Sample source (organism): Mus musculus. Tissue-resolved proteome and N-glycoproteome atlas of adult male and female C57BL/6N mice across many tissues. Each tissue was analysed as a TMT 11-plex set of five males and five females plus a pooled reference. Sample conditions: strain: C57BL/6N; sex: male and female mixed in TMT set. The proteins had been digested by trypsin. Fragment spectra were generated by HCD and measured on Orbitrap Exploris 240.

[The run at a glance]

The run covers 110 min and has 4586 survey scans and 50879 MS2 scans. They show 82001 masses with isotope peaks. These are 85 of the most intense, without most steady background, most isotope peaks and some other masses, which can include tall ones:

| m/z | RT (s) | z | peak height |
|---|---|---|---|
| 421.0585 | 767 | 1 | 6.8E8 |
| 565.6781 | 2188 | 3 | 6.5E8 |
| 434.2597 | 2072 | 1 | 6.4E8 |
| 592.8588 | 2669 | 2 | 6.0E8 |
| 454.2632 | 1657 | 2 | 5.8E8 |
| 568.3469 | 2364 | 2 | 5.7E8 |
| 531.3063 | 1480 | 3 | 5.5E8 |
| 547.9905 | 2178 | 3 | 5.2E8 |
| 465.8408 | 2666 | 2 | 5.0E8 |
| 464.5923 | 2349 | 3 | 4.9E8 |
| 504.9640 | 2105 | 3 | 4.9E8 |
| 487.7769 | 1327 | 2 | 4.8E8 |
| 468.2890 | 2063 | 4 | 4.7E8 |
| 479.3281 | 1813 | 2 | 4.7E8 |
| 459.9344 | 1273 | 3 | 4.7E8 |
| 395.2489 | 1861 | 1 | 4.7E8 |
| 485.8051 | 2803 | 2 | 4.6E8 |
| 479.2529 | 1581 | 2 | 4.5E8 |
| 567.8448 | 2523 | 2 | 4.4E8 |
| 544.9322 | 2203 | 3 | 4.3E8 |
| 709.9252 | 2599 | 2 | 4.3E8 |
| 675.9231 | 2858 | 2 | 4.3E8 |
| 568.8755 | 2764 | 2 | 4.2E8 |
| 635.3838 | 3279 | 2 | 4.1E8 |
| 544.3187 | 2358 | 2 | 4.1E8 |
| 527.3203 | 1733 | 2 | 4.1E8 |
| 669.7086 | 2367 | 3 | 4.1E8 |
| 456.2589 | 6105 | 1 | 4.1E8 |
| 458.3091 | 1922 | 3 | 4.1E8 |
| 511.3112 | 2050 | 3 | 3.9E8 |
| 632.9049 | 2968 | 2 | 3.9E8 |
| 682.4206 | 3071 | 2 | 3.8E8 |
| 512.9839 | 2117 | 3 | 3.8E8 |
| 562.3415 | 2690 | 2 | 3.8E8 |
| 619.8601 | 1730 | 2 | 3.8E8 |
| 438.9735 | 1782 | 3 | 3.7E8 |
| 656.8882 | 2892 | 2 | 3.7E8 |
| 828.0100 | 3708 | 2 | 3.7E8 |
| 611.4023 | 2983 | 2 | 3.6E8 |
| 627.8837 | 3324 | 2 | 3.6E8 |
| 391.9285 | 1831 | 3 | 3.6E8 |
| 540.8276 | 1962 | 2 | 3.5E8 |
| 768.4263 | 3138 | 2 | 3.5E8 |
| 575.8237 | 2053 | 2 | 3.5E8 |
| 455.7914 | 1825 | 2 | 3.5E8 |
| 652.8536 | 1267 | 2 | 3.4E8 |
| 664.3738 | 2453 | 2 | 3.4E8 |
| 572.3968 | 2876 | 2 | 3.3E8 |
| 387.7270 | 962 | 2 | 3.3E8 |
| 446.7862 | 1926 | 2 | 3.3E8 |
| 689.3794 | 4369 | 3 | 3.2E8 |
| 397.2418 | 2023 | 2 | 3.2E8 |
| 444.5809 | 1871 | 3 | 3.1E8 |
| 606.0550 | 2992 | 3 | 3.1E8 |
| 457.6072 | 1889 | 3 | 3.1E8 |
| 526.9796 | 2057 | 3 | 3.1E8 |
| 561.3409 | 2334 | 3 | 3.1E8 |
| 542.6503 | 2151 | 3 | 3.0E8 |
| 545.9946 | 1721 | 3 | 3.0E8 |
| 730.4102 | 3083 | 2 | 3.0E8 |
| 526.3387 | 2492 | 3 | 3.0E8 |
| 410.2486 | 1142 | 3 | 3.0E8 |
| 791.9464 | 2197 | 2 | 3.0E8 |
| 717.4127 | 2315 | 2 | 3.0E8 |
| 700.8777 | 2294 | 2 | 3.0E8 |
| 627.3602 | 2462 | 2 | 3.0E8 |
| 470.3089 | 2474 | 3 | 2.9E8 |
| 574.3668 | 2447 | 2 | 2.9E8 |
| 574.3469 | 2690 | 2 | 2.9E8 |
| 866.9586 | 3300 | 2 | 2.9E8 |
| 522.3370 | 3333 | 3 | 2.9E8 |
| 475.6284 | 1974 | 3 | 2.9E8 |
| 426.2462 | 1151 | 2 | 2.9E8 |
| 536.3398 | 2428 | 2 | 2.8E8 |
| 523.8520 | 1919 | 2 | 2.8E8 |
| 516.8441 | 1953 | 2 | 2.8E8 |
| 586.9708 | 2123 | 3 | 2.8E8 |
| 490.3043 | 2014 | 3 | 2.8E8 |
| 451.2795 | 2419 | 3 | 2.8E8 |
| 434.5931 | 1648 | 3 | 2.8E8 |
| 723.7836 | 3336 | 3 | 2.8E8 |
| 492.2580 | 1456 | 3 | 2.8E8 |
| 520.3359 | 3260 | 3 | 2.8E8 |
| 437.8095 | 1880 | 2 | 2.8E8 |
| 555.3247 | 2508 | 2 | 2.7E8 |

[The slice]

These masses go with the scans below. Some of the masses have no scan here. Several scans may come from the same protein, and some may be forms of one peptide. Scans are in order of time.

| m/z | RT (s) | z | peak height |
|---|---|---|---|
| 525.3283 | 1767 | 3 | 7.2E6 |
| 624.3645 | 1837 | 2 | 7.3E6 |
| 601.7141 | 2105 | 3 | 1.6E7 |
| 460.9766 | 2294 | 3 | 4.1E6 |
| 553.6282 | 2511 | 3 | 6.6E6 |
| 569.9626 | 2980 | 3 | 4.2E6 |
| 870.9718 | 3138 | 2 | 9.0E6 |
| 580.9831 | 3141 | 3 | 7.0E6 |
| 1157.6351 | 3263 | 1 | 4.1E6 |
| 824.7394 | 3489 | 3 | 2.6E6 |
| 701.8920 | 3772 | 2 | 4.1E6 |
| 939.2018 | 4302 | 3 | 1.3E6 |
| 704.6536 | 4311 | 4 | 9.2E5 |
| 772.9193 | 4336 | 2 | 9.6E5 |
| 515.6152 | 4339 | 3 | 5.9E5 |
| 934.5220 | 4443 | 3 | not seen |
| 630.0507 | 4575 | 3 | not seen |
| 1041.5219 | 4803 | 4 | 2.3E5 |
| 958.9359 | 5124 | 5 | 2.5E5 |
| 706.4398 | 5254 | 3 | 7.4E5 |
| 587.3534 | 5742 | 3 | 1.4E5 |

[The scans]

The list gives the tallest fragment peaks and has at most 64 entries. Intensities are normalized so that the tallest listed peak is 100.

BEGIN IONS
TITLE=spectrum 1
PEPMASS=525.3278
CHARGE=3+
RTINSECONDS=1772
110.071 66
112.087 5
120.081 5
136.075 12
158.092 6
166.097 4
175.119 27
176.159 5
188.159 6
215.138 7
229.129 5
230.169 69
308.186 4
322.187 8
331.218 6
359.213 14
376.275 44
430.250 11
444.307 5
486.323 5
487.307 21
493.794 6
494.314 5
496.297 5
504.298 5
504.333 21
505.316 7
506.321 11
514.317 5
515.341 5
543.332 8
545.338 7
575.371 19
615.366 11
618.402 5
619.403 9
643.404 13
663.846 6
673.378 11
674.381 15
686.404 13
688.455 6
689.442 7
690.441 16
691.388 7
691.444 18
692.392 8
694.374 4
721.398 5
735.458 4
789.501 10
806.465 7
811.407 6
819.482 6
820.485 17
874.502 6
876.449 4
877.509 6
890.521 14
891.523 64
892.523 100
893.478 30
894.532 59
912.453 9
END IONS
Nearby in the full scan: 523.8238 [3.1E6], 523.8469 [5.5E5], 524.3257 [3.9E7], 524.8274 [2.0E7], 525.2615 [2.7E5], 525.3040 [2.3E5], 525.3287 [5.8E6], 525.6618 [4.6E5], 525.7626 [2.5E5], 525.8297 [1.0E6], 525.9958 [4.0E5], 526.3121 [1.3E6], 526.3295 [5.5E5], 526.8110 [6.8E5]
Sequences that fit:
1. K[TMT6plex]EQAVTLAQK[TMT6plex] - 95%
Assigned peaks: cleaved tag at 230.169, y1 at 376.275, y2 at 504.333, b2 at 487.307, y3 at 575.371, b4 at 686.404, b3 at 615.366, y5 at 789.501, y4 at 688.455, y2-H2O at 486.323, b3++ at 308.186

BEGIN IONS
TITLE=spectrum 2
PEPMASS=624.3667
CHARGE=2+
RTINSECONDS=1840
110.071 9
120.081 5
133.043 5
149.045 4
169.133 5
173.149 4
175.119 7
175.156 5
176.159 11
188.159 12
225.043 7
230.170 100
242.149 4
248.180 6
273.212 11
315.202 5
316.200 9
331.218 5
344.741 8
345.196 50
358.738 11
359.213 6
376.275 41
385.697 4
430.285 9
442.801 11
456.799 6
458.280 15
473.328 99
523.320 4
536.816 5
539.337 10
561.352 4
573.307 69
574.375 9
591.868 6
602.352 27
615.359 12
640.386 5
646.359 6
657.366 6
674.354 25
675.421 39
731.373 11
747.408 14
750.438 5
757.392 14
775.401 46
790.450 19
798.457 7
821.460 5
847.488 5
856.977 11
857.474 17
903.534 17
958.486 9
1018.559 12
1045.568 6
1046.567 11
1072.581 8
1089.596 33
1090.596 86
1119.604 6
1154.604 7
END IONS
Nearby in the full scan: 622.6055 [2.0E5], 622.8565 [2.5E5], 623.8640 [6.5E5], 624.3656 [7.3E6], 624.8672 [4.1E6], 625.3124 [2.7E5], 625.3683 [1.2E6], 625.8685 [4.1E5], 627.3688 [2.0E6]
Sequences that fit:
1. [TMT6plex]-DIDTTPK[TMT6plex] - 99%
Assigned peaks: cleaved tag at 230.170, y2 at 473.328, b3 at 573.307, b1 at 345.196, b5 at 775.401, y1 at 376.275, y4 at 675.421, b4 at 674.354, y5 at 790.450, y6 at 903.534, b2 at 458.280, a5 at 747.408, b5-H2O at 757.392, precursor-H2O++ at 615.359, a2 at 430.285, y3 at 574.375, a4 at 646.359

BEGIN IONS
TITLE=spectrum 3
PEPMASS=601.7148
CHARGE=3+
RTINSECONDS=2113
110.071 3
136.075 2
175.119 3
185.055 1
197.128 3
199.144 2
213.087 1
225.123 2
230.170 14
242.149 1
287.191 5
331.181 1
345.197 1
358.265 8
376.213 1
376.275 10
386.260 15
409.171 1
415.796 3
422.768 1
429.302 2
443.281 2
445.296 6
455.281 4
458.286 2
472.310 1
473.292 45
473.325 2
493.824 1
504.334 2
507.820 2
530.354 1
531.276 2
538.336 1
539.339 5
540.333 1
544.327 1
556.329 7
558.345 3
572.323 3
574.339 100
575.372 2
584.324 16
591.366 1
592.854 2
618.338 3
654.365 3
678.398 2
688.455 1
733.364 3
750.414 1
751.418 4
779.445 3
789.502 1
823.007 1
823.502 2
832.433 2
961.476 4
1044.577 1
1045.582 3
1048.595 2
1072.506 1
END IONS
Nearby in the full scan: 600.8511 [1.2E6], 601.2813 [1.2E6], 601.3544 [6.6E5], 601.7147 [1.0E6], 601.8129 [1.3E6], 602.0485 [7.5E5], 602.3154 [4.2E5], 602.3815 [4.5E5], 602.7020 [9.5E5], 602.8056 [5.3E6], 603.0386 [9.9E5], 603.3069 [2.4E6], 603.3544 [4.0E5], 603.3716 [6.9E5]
Compared with scan 1, this peptide measures about 229.16 Da heavier. Shared peaks include that scan's y1, y2, y3, y4 and y5. Shifted by that mass, divided by the ion's charge: that scan's b3++ to 422.768.
Sequences that fit:
1. [TMT6plex]-K[TMT6plex]EQAVTLAQK[TMT6plex] - 90%
Assigned peaks: cleaved tag at 230.170, y1 at 376.275, y1-H2O at 358.265, b6++ at 558.345, y3 at 575.372, y2 at 504.334, b4++ at 458.286, b5++ at 507.820, b3++ at 422.768, y5 at 789.502, y4 at 688.455

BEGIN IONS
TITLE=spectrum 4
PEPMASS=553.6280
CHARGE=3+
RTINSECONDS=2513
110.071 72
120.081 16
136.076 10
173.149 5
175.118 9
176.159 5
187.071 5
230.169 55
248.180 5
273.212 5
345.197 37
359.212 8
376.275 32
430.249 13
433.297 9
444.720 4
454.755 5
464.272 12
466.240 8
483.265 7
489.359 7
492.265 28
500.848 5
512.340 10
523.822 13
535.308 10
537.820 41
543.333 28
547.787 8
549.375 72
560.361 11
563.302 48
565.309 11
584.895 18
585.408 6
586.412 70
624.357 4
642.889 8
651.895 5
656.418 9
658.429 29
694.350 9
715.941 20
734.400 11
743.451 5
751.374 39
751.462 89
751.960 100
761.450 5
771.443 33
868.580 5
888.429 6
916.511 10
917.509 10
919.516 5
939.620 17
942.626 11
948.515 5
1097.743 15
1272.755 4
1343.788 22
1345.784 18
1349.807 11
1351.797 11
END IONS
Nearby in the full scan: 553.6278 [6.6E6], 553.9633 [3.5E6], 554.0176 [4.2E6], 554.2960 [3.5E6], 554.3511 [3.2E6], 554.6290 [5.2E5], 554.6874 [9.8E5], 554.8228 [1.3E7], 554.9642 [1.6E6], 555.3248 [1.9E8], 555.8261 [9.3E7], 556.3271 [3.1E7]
Sequences that fit:
1. [TMT6plex]-EALIDHGEVFSGR - 99%
Assigned peaks: imm(H) at 110.071, cleaved tag at 230.169, y7 at 751.374, b5 at 771.443, b3 at 543.333, imm(F) at 120.081, b2 at 430.249, y5 at 565.309, y1 at 175.118, y6 at 694.350, b4 at 656.418, b8++ at 547.787, b1 at 359.212, y4 at 466.240, b7++ at 483.265, y8 at 888.429, b6++ at 454.755, a5 at 743.451, y8++ at 444.720

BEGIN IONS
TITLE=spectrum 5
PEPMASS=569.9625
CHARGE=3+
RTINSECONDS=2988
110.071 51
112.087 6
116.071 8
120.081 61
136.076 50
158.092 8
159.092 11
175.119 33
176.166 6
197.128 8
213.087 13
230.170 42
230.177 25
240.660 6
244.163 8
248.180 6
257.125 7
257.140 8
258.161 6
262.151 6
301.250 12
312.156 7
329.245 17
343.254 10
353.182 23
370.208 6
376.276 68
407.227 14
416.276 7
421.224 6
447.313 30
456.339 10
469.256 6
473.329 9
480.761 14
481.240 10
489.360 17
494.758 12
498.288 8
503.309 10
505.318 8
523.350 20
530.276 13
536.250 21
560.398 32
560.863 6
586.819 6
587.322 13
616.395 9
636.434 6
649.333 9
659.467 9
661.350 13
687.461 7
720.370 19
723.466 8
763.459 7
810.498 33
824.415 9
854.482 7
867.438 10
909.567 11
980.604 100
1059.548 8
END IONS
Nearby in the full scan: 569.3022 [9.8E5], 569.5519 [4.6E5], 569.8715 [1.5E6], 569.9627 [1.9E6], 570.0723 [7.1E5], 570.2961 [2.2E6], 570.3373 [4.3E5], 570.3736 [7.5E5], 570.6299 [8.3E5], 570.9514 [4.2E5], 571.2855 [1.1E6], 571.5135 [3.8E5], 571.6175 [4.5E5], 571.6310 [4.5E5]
Sequences that fit:
1. [TMT6plex]-REYYFAITMER - 99%
Assigned peaks: imm(F) at 120.081, imm(Y) at 136.076, cleaved tag at 230.170, y1 at 175.119, y4 at 536.250, y6 at 720.370, b6++ at 530.276, b3-NH3 at 661.350, b5++ at 494.758, y7 at 867.438, y5 at 649.333, b4-NH3 at 824.415, b2-NH3 at 498.288, y1-NH3 at 158.092, b6 at 1059.548, b4++ at 421.224, imm(R-NH3) at 112.087, b2++ at 258.161, b7++ at 586.819

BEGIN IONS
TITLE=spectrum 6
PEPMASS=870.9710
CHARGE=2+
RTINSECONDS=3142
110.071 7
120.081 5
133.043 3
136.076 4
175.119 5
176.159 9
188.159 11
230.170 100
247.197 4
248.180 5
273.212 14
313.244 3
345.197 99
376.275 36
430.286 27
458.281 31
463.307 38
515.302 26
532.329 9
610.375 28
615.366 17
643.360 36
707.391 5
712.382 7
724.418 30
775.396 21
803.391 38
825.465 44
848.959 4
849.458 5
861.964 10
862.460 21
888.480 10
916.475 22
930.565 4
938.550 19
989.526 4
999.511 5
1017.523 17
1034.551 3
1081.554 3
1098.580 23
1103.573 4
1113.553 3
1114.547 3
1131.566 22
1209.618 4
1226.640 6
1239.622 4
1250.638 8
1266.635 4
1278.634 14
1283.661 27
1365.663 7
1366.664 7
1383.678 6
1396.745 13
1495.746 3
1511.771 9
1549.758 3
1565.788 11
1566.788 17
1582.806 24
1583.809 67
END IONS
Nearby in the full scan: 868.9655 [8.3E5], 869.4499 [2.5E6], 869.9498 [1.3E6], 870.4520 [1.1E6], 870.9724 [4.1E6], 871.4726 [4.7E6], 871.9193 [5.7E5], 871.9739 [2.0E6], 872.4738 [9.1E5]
Sequences that fit:
1. [TMT6plex]-DIGQC[Carbamidomethyl]LTNFSK[TMT6plex] - 99%
Assigned peaks: cleaved tag at 230.170, b1 at 345.197, y5 at 825.465, b5 at 803.391, y2 at 463.307, y1 at 376.275, b4 at 643.360, b2 at 458.281, y4 at 724.418, y3 at 610.375, y9 at 1283.661, a2 at 430.286, b3 at 515.302, y7 at 1098.580, b8 at 1131.566, b6 at 916.475, a5 at 775.396, precursor-NH3++ at 862.460, y6 at 938.550, a4 at 615.366, b7 at 1017.523, b9 at 1278.634, y10 at 1396.745, a6 at 888.480, precursor-H2O++ at 861.964, a9 at 1250.638, b10 isotope at 1366.664, b10 at 1365.663, y8 at 1226.640, b7-H2O at 999.511, y4-NH3 at 707.391, imm(F) at 120.081, y9-NH3 at 1266.635, a8 at 1103.573, y8-NH3 at 1209.618, a7 at 989.526, b8-NH3 at 1114.547, b8-H2O at 1113.553, imm(C(cam)) at 133.043, y7-NH3 at 1081.554

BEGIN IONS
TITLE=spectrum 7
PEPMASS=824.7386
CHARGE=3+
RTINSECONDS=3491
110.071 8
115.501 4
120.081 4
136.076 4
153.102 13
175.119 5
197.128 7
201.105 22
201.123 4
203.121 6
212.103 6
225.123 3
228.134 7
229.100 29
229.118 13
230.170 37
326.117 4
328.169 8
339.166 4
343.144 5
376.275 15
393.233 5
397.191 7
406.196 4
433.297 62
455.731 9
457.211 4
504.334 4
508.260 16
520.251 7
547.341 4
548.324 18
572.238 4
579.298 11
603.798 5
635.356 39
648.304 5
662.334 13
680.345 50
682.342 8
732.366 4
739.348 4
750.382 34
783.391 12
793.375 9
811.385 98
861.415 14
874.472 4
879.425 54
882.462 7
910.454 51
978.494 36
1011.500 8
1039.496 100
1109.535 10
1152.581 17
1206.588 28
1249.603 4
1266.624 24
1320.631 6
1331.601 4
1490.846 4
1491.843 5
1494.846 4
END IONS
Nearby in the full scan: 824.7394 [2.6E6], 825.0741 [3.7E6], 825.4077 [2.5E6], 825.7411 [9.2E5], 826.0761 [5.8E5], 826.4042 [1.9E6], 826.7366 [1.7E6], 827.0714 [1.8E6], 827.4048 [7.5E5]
Sequences that fit:
1. [TMT6plex]-YDATMVEINPMVEDSDGK[TMT6plex] - 99%
Assigned peaks: b7 at 1039.496, b5 at 811.385, y2 at 433.297, y6 at 879.425, b6 at 910.454, b4 at 680.345, y4 at 635.356, cleaved tag at 230.170, y7 at 978.494, y5 at 750.382, internal PM at 229.100, y9 at 1206.588, b9 at 1266.624, internal PM-CO at 201.105, y3 at 548.324, b8 at 1152.581, b2 at 508.260, y1 at 376.275, y6-H2O at 861.415, internal VE at 229.118, b4-H2O at 662.334, a5 at 783.391, b3 at 579.298, y8 at 1109.535, b5-H2O at 793.375, a7 at 1011.500, internal PMV at 328.169, internal IN at 228.134, a6 at 882.462, internal NP at 212.103, y10 at 1320.631, internal NPM at 343.144, b1 at 393.233, y9++ at 603.798, internal VE-CO at 201.123, imm(Y) at 136.076, internal PMVE at 457.211, b9-NH3 at 1249.603, y5-H2O at 732.366, internal PMVED at 572.238

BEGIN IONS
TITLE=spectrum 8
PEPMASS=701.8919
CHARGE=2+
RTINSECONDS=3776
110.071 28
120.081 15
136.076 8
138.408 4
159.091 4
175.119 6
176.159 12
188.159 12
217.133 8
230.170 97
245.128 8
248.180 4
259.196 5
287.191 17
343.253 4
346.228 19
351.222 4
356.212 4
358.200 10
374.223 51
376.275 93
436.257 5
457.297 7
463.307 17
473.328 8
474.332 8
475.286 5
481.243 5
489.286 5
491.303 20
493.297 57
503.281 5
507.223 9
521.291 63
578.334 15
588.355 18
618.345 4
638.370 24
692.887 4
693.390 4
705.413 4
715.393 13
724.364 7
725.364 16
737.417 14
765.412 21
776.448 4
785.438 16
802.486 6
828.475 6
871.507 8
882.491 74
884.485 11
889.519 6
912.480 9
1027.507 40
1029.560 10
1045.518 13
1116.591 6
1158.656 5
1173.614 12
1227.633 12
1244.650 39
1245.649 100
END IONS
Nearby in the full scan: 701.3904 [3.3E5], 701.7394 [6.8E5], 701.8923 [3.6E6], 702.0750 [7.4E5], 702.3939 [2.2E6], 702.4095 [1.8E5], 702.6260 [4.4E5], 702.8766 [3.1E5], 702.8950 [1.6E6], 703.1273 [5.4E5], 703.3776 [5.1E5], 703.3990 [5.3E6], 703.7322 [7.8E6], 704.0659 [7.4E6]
Sequences that fit:
1. [TMT6plex]-GSFPFFDK[TMT6plex] - 99%
Assigned peaks: cleaved tag at 230.170, y1 at 376.275, y5 at 882.491, b3 at 521.291, a3 at 493.297, b2 at 374.223, b7 at 1027.507, y3 at 638.370, b5 at 765.412, y2 at 491.303, a2 at 346.228, b1 at 287.191, y4 at 785.438, imm(F) at 120.081, a5 at 737.417, a6 at 884.485, y6 at 1029.560, internal PFFD at 507.223, b6 at 912.480, internal FP-CO at 217.133, internal FP at 245.128, y7 at 1116.591, b3-H2O at 503.281, a1 at 259.196, b2-H2O at 356.212, b4 at 618.345, precursor-H2O++ isotope at 693.390, precursor-H2O++ at 692.887
Another precursor seems to contribute: [TMT6plex]-GTTVITSLSSVLHDSK[TMT6plex] [z=3] - y2 at 463.307, b3 at 489.286, y3 at 578.334, b4 at 588.355, y4 at 715.393, b6 at 802.486, y5 at 828.475, b7 at 889.519

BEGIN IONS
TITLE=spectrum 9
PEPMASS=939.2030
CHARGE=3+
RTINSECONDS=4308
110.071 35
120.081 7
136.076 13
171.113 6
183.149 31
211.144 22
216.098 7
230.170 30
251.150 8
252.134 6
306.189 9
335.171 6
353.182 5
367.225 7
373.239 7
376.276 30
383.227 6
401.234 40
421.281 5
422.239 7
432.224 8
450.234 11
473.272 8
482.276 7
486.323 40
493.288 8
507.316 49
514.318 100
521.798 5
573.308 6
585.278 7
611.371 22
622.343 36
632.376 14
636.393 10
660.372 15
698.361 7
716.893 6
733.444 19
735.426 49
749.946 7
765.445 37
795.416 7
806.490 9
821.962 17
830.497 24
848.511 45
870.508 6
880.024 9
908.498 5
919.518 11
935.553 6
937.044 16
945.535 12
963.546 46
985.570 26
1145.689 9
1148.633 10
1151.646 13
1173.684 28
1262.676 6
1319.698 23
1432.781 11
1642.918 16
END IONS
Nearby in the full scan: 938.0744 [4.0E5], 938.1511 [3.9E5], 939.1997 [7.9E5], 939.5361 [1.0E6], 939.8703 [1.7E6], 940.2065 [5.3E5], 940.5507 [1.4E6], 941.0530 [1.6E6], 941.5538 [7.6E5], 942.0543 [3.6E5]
Sequences that fit:
1. [TMT6plex]-GNLPPGPTPLPIIGNYHLIDMK[TMT6plex] - 99%
Assigned peaks: b3 at 514.318, y4 at 735.426, y2 at 507.316, b8 at 963.546, y5 at 848.511, b2 at 401.234, a3 at 486.323, b6 at 765.445, y3 at 622.343, imm(H) at 110.071, internal LP-CO at 183.149, y1 at 376.276, cleaved tag at 230.170, b10 at 1173.684, y6 at 985.570, y5-H2O at 830.497, y9 at 1319.698, internal LP at 211.144, b4 at 611.371, y12++ at 821.962, y12 at 1642.918, imm(Y) at 136.076, y19++ at 1151.646, b8-H2O at 945.535, internal PPGPT at 450.234, y10 at 1432.781, y7 at 1148.633, a10 at 1145.689, internal HL at 251.150, y6++ at 493.288, internal NLPP at 422.239, a2 at 373.239, a8 at 935.553, internal PPG at 252.134, b2-H2O at 383.227, y10++ at 716.893, internal IG at 171.113, y8 at 1262.676, internal PGPT at 353.182, internal PLPI at 421.281

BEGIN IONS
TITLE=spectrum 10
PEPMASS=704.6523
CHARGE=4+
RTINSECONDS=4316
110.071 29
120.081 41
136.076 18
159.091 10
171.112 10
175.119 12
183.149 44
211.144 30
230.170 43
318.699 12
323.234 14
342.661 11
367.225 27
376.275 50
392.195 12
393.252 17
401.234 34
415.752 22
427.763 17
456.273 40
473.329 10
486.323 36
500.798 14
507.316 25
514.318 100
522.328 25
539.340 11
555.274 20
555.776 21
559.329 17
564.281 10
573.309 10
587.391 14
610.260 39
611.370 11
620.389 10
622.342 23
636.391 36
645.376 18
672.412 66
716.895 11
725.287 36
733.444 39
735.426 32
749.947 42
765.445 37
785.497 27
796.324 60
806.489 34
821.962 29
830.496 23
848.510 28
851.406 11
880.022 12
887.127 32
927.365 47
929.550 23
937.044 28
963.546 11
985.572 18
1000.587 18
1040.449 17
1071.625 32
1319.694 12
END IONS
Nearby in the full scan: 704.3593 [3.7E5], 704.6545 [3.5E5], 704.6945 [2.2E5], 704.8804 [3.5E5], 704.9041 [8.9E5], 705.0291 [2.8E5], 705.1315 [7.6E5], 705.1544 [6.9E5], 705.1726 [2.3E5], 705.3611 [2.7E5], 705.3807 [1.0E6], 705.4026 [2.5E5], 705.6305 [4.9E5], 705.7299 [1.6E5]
Same neutral mass as scan 9, in a different charge state and at about the same time. Shared peaks include scan 9's y2, y3, y4, y5, y6, y9, y10++ and y12++.
Sequences that fit:
1. [TMT6plex]-GNLPPGPTPLPIIGNYHLIDMK[TMT6plex] - 99%
Assigned peaks: b3 at 514.318, y1 at 376.275, cleaved tag at 230.170, b6 at 765.445, a3 at 486.323, b2 at 401.234, y4 at 735.426, imm(H) at 110.071, y12++ at 821.962, y5 at 848.510, y2 at 507.316, y3 at 622.342, y5-H2O at 830.496, y5-H2O++ at 415.752, y6 at 985.572, imm(Y) at 136.076, y9 at 1319.694, b8 at 963.546, b4 at 611.370, y10++ at 716.895

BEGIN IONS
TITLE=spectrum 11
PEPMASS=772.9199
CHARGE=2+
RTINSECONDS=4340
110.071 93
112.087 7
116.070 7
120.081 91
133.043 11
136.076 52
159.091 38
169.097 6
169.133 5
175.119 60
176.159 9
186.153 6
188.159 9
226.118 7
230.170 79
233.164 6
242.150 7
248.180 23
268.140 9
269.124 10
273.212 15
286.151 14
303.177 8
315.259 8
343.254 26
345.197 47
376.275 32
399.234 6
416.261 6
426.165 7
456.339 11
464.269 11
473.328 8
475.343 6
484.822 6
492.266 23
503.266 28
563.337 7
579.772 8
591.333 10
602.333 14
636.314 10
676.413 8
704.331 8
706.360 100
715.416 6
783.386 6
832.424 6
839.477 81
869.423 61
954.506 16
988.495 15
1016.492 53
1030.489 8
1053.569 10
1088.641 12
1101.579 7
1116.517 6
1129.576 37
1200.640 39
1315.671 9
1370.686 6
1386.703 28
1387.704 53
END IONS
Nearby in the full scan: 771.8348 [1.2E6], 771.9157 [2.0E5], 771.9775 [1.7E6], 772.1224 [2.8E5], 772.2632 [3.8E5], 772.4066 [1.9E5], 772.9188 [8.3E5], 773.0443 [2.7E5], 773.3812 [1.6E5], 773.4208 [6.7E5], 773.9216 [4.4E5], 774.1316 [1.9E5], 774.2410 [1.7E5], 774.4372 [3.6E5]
Sequences that fit:
1. [TMT6plex]-DFVDYFLIQR - 99%
Assigned peaks: b4 at 706.360, imm(F) at 120.081, y6 at 839.477, cleaved tag at 230.170, b5 at 869.423, y1 at 175.119, b6 at 1016.492, imm(Y) at 136.076, b1 at 345.197, y9 at 1200.640, b7 at 1129.576, b2 at 492.266, y7 at 954.506, a6 at 988.495, y2-NH3 at 286.151, a2 at 464.269, b3 at 591.333, y8 at 1053.569, y2 at 303.177, y5 at 676.413, internal IQ at 242.150, imm(R-NH3) at 112.087, internal DYF at 426.165, a3 at 563.337, a7 at 1101.579, y3-NH3 at 399.234, y3 at 416.261

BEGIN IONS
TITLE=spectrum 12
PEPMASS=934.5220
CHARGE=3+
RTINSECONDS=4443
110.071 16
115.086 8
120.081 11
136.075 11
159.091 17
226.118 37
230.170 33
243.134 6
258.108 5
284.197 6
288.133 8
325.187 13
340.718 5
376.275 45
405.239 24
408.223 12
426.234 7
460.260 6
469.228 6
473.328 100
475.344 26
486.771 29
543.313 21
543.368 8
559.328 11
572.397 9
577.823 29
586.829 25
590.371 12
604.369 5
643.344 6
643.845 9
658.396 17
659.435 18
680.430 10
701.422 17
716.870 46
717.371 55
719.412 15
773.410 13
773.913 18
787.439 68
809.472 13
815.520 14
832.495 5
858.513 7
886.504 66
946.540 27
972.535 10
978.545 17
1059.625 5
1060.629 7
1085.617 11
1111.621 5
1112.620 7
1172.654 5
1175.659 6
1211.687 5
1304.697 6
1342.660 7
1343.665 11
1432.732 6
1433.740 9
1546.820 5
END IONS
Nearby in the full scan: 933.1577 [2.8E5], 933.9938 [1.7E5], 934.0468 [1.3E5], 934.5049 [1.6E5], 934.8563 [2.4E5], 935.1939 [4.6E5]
Sequences that fit:
1. [TMT6plex]-LSLHEYLSMELLQEAGVSVPK[TMT6plex] - 99%
Assigned peaks: y2 at 473.328, b10++ isotope at 717.371, b10++ at 716.870, y1 at 376.275, cleaved tag at 230.170, b6++ at 486.771, b8-H2O++ at 577.823, b8++ at 586.829, b5++ at 405.239, b7++ at 543.313, b11++ isotope at 773.913, y4 at 659.435, imm(H) at 110.071, y6 at 815.520, b11++ at 773.410, b5 at 809.472, b7 at 1085.617, imm(Y) at 136.075, b4 at 680.430, b6 at 972.535, y3 at 572.397, b9-H2O++ isotope at 643.845, b10 isotope at 1433.740, b3 at 543.368, b10 at 1432.732, b9-H2O++ at 643.344, internal EL at 243.134, internal QE at 258.108, b8 at 1172.654, b4++ at 340.718

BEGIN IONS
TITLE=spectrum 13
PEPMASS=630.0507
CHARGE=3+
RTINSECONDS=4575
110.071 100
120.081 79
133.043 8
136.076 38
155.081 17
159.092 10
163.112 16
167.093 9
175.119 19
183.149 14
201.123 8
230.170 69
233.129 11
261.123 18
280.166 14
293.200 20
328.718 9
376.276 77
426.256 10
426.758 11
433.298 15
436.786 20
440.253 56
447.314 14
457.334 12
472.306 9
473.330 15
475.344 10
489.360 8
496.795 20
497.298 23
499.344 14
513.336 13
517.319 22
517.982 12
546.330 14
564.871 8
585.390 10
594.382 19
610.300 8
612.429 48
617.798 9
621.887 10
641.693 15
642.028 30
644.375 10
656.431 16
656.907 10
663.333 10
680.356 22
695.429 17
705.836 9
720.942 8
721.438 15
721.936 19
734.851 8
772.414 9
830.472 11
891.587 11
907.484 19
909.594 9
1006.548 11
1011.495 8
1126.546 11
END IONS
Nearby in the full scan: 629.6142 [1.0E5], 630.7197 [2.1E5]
Sequences that fit:
1. K[TMT6plex]VQAILVNIFGGIMR - 65%
2. [TMT6plex]-KVQAILVNIFGGIMR - 5%
These differ only in where the modification sits.
Assigned peaks for the leading candidate: imm(F) at 120.081, cleaved tag at 230.170, y6 at 680.356, b3++ at 293.200, y8 at 907.484, y1 at 175.119, b4 at 656.431, b2 at 457.334, y9 at 1006.548, y6-NH3 at 663.333, b3 at 585.390, b4++ at 328.718

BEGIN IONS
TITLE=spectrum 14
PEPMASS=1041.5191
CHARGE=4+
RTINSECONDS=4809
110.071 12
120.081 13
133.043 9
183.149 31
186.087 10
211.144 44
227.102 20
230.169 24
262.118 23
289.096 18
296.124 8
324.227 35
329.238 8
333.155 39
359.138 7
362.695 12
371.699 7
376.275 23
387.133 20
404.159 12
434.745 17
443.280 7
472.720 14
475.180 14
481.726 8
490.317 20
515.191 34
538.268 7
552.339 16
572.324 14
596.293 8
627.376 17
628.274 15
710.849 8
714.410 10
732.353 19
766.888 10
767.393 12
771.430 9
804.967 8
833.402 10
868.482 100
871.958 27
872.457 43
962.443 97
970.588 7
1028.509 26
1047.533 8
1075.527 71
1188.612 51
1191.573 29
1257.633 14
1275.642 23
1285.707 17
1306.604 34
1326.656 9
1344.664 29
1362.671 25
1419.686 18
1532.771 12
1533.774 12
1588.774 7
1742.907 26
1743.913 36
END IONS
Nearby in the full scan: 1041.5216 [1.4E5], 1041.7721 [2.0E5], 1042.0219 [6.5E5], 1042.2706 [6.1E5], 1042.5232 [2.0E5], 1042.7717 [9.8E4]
Sequences that fit:
1. [TMT6plex]-VNEC[Carbamidomethyl]TEILSSPEC[Carbamidomethyl]QIFNAVPILIDYC[Carbamidomethyl]PGSHNK[TMT6plex] - 99%
Assigned peaks: y6 at 868.482, b6 at 962.443, b7 at 1075.527, b8 at 1188.612, internal PI at 211.144, y13++ isotope at 872.457, internal FNA at 333.155, y13 isotope at 1743.913, internal PIL at 324.227, y9 at 1306.604, internal PEC[Carbamidomethyl]Q at 515.191, internal PI-CO at 183.149, b10-H2O at 1344.664, y8 at 1191.573, y13++ at 871.958, y7 at 1028.509, y13 at 1742.907, b10 at 1362.671, cleaved tag at 230.169, internal FN at 262.118, y1 at 376.275, b9 at 1275.642, internal PEC[Carbamidomethyl] at 387.133, internal PE at 227.102, y2 at 490.317, b4 at 732.353, y10 at 1419.686, internal C[Carbamidomethyl]Q at 289.096, y6++ at 434.745, y3 at 627.376, internal PILID at 552.339, internal PEC[Carbamidomethyl]QI at 628.274, b3 at 572.324, b9-H2O at 1257.633, imm(F) at 120.081, y11++ isotope at 767.393, y11 isotope at 1533.774, imm(H) at 110.071, y11 at 1532.771, y11++ at 766.888, b5 at 833.402, y4 at 714.410, internal NA at 186.087, y5 at 771.430, imm(C(cam)) at 133.043, a7 at 1047.533, b1 at 329.238, y8++ at 596.293, b12 at 1588.774, b2 at 443.280

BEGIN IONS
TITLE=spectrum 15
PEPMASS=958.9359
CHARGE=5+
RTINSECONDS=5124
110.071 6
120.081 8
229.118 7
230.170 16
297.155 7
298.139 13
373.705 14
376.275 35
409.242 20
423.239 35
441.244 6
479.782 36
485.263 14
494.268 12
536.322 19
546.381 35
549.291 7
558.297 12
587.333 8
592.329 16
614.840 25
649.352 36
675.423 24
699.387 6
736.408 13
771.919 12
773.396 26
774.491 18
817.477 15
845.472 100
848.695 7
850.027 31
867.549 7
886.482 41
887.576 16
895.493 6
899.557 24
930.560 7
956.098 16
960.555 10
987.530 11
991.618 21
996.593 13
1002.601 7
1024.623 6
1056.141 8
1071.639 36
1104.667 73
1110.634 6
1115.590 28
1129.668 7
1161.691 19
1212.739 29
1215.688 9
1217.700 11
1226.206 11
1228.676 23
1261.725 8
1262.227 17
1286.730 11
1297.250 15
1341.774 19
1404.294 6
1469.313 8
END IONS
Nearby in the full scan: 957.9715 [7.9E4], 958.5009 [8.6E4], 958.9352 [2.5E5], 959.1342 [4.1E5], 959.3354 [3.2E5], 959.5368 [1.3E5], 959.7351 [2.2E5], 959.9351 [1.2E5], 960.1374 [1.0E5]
Sequences that fit:
1. [TMT6plex]-SFQGPVLIGSAQGGVNIEDVAAENPEAIVK[TMT6plex]EPIDIVEGIK[TMT6plex] - 99%
Assigned peaks: b6 at 845.472, y16++ at 1104.667, b4 at 649.352, b8 at 1071.639, y1 at 376.275, y3 at 546.381, y11++ at 850.027, y9 at 1212.739, y4 at 675.423, y12++ at 899.557, y14++ at 991.618, y10 at 1341.774, y17++ at 1161.691, y5 at 774.491, y19++ isotope at 1262.227, y13++ at 956.098, y6 at 887.576, b3 at 592.329, cleaved tag at 230.170, y20++ at 1297.250, a6 at 817.477, internal PEA at 298.139, y18++ at 1226.206, y18-NH3++ at 1217.700, b11 at 1286.730, b10 at 1215.688, y19++ at 1261.725, imm(F) at 120.081, y15++ at 1056.141, y7 at 1002.601, internal PEAIVK[TMT6plex] at 867.549, internal ID at 229.118, y22++ at 1404.294

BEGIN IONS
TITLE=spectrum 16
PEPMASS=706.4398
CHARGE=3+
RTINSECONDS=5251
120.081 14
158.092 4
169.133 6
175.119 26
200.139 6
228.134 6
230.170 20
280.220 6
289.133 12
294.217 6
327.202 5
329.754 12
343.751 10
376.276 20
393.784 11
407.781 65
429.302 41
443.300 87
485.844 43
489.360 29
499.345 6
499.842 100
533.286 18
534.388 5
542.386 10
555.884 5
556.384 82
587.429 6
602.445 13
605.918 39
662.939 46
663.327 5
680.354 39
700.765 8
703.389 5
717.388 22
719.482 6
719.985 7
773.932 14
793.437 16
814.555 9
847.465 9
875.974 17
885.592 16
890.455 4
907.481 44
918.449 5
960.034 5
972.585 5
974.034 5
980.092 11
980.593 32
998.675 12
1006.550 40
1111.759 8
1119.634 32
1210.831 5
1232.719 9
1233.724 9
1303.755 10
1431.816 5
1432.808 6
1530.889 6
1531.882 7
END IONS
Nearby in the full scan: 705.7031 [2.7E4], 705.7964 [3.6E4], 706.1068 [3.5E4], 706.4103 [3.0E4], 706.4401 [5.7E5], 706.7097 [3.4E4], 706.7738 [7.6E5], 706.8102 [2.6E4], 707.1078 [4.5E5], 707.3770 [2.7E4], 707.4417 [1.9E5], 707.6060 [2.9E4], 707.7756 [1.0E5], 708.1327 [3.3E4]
Sequences that fit:
1. [TMT6plex]-K[TMT6plex]VQAILVNIFGGIMR - 99%
Assigned peaks: b5++ at 499.842, b4++ at 443.300, b6++ at 556.384, b3++ at 407.781, b8++ at 662.939, y8 at 907.481, y9 at 1006.550, y6 at 680.354, b7++ at 605.918, y10 at 1119.634, y1 at 175.119, cleaved tag at 230.170, y5 at 533.286, y7 at 793.437, b4 at 885.592, imm(F) at 120.081, y2-NH3 at 289.133, b5 at 998.675, y12 at 1303.755, b2++ at 343.751, y11 isotope at 1233.724, y11 at 1232.719, b3 at 814.555, precursor-NH3+++ at 700.765, b6 at 1111.759, b9++ isotope at 719.985, y14 isotope at 1531.882, b1 at 587.429, b1++ at 294.217, internal VQ-CO at 200.139, y13 isotope at 1432.808, b9++ at 719.482, internal VQ at 228.134, y14 at 1530.889, y13 at 1431.816, b7 at 1210.831, y6-NH3 at 663.327, internal LVN at 327.202, y8-NH3 at 890.455, y1-NH3 at 158.092

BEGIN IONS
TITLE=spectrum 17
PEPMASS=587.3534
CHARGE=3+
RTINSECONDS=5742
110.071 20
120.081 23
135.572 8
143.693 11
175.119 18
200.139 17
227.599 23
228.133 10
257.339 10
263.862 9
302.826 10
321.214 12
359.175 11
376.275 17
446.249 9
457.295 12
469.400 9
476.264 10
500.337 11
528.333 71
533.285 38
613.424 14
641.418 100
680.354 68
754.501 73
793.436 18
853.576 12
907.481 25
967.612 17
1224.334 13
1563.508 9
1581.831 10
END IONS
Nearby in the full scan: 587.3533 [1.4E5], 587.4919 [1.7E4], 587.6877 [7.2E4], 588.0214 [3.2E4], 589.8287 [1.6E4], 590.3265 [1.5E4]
Relative to scan 16, this peptide measures about 357.26 Da lighter. Recurring here: scan 16's y1, y5, y6, y7 and y8. Moved by the same mass: scan 16's b3 to 457.295 (b2 here), b4 to 528.333 (b3 here), b5 to 641.418 (b4 here), b6 to 754.501 (b5 here), b7 to 853.576 (b6 here).
Sequences that fit:
1. [TMT6plex]-VQAILVNIFGGIMR - 99%
Assigned peaks: b4 at 641.418, b5 at 754.501, b3 at 528.333, y6 at 680.354, y5 at 533.285, y8 at 907.481, imm(F) at 120.081, y7 at 793.436, y1 at 175.119, b7 at 967.612, internal NI-CO at 200.139, a4 at 613.424, b2 at 457.295, b6 at 853.576, a3 at 500.337, internal GGIM at 359.175, internal NI at 228.133, y4 at 476.264

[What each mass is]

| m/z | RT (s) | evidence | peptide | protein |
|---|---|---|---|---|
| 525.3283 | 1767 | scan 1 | K[TMT6plex]EQAVTLAQK[TMT6plex] | Sucla2 |
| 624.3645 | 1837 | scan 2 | [TMT6plex]-DIDTTPK[TMT6plex] | a variant or close relative of Cyp2c40 |
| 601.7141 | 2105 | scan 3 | [TMT6plex]-K[TMT6plex]EQAVTLAQK[TMT6plex] | Sucla2 |
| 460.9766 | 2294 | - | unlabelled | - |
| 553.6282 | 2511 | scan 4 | [TMT6plex]-EALIDHGEVFSGR | a variant or close relative of Cyp2c40 |
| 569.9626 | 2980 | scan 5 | [TMT6plex]-REYYFAITMER | Sucla2 |
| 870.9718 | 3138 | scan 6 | [TMT6plex]-DIGQC[Carbamidomethyl]LTNFSK[TMT6plex] | Cyp2c40 |
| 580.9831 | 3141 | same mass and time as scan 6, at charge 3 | [TMT6plex]-DIGQC[Carbamidomethyl]LTNFSK[TMT6plex] | Cyp2c40 |
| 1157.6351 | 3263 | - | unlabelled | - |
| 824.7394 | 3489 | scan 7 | [TMT6plex]-YDATMVEINPMVEDSDGK[TMT6plex] | Sucla2 |
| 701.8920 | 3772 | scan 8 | [TMT6plex]-GSFPFFDK[TMT6plex] | a variant or close relative of Cyp2c40 |
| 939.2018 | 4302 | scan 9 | [TMT6plex]-GNLPPGPTPLPIIGNYHLIDMK[TMT6plex] | Cyp2c40 |
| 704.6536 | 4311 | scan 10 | [TMT6plex]-GNLPPGPTPLPIIGNYHLIDMK[TMT6plex] | Cyp2c40 |
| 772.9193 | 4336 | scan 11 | [TMT6plex]-DFVDYFLIQR | a variant or close relative of Cyp2c40 |
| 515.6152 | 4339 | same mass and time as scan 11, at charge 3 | [TMT6plex]-DFVDYFLIQR | a variant or close relative of Cyp2c40 |
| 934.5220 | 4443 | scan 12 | [TMT6plex]-LSLHEYLSMELLQEAGVSVPK[TMT6plex] | Sucla2 |
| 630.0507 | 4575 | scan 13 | K[TMT6plex]VQAILVNIFGGIMR (uncertain) | Sucla2, if the peptide is right |
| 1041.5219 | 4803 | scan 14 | [TMT6plex]-VNEC[Carbamidomethyl]TEILSSPEC[Carbamidomethyl]QIFNAVPILIDYC[Carbamidomethyl]PGSHNK[TMT6plex] | a variant or close relative of Cyp2c40 |
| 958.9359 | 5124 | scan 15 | [TMT6plex]-SFQGPVLIGSAQGGVNIEDVAAENPEAIVK[TMT6plex]EPIDIVEGIK[TMT6plex] | Sucla2 |
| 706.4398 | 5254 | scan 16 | [TMT6plex]-K[TMT6plex]VQAILVNIFGGIMR | Sucla2 |
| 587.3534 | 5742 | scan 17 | [TMT6plex]-VQAILVNIFGGIMR | Sucla2 |

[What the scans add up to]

- Scans 1, 3, 5, 7, 12, 15, 16 and 17: 7 peptides of Succinate--CoA ligase [ADP-forming] subunit beta, mitochondrial (Sucla2, Q9Z2I9). These scans cover residues 53-73, 165-225, 250-267 and 369-383 of its 463 residues. Scan 13 may belong here too.
- Scans 2, 4, 6, 8, 9, 10, 11 and 14: 7 peptides of Cytochrome P450 2C40 (Cyp2c40, P56657) or of its close relatives.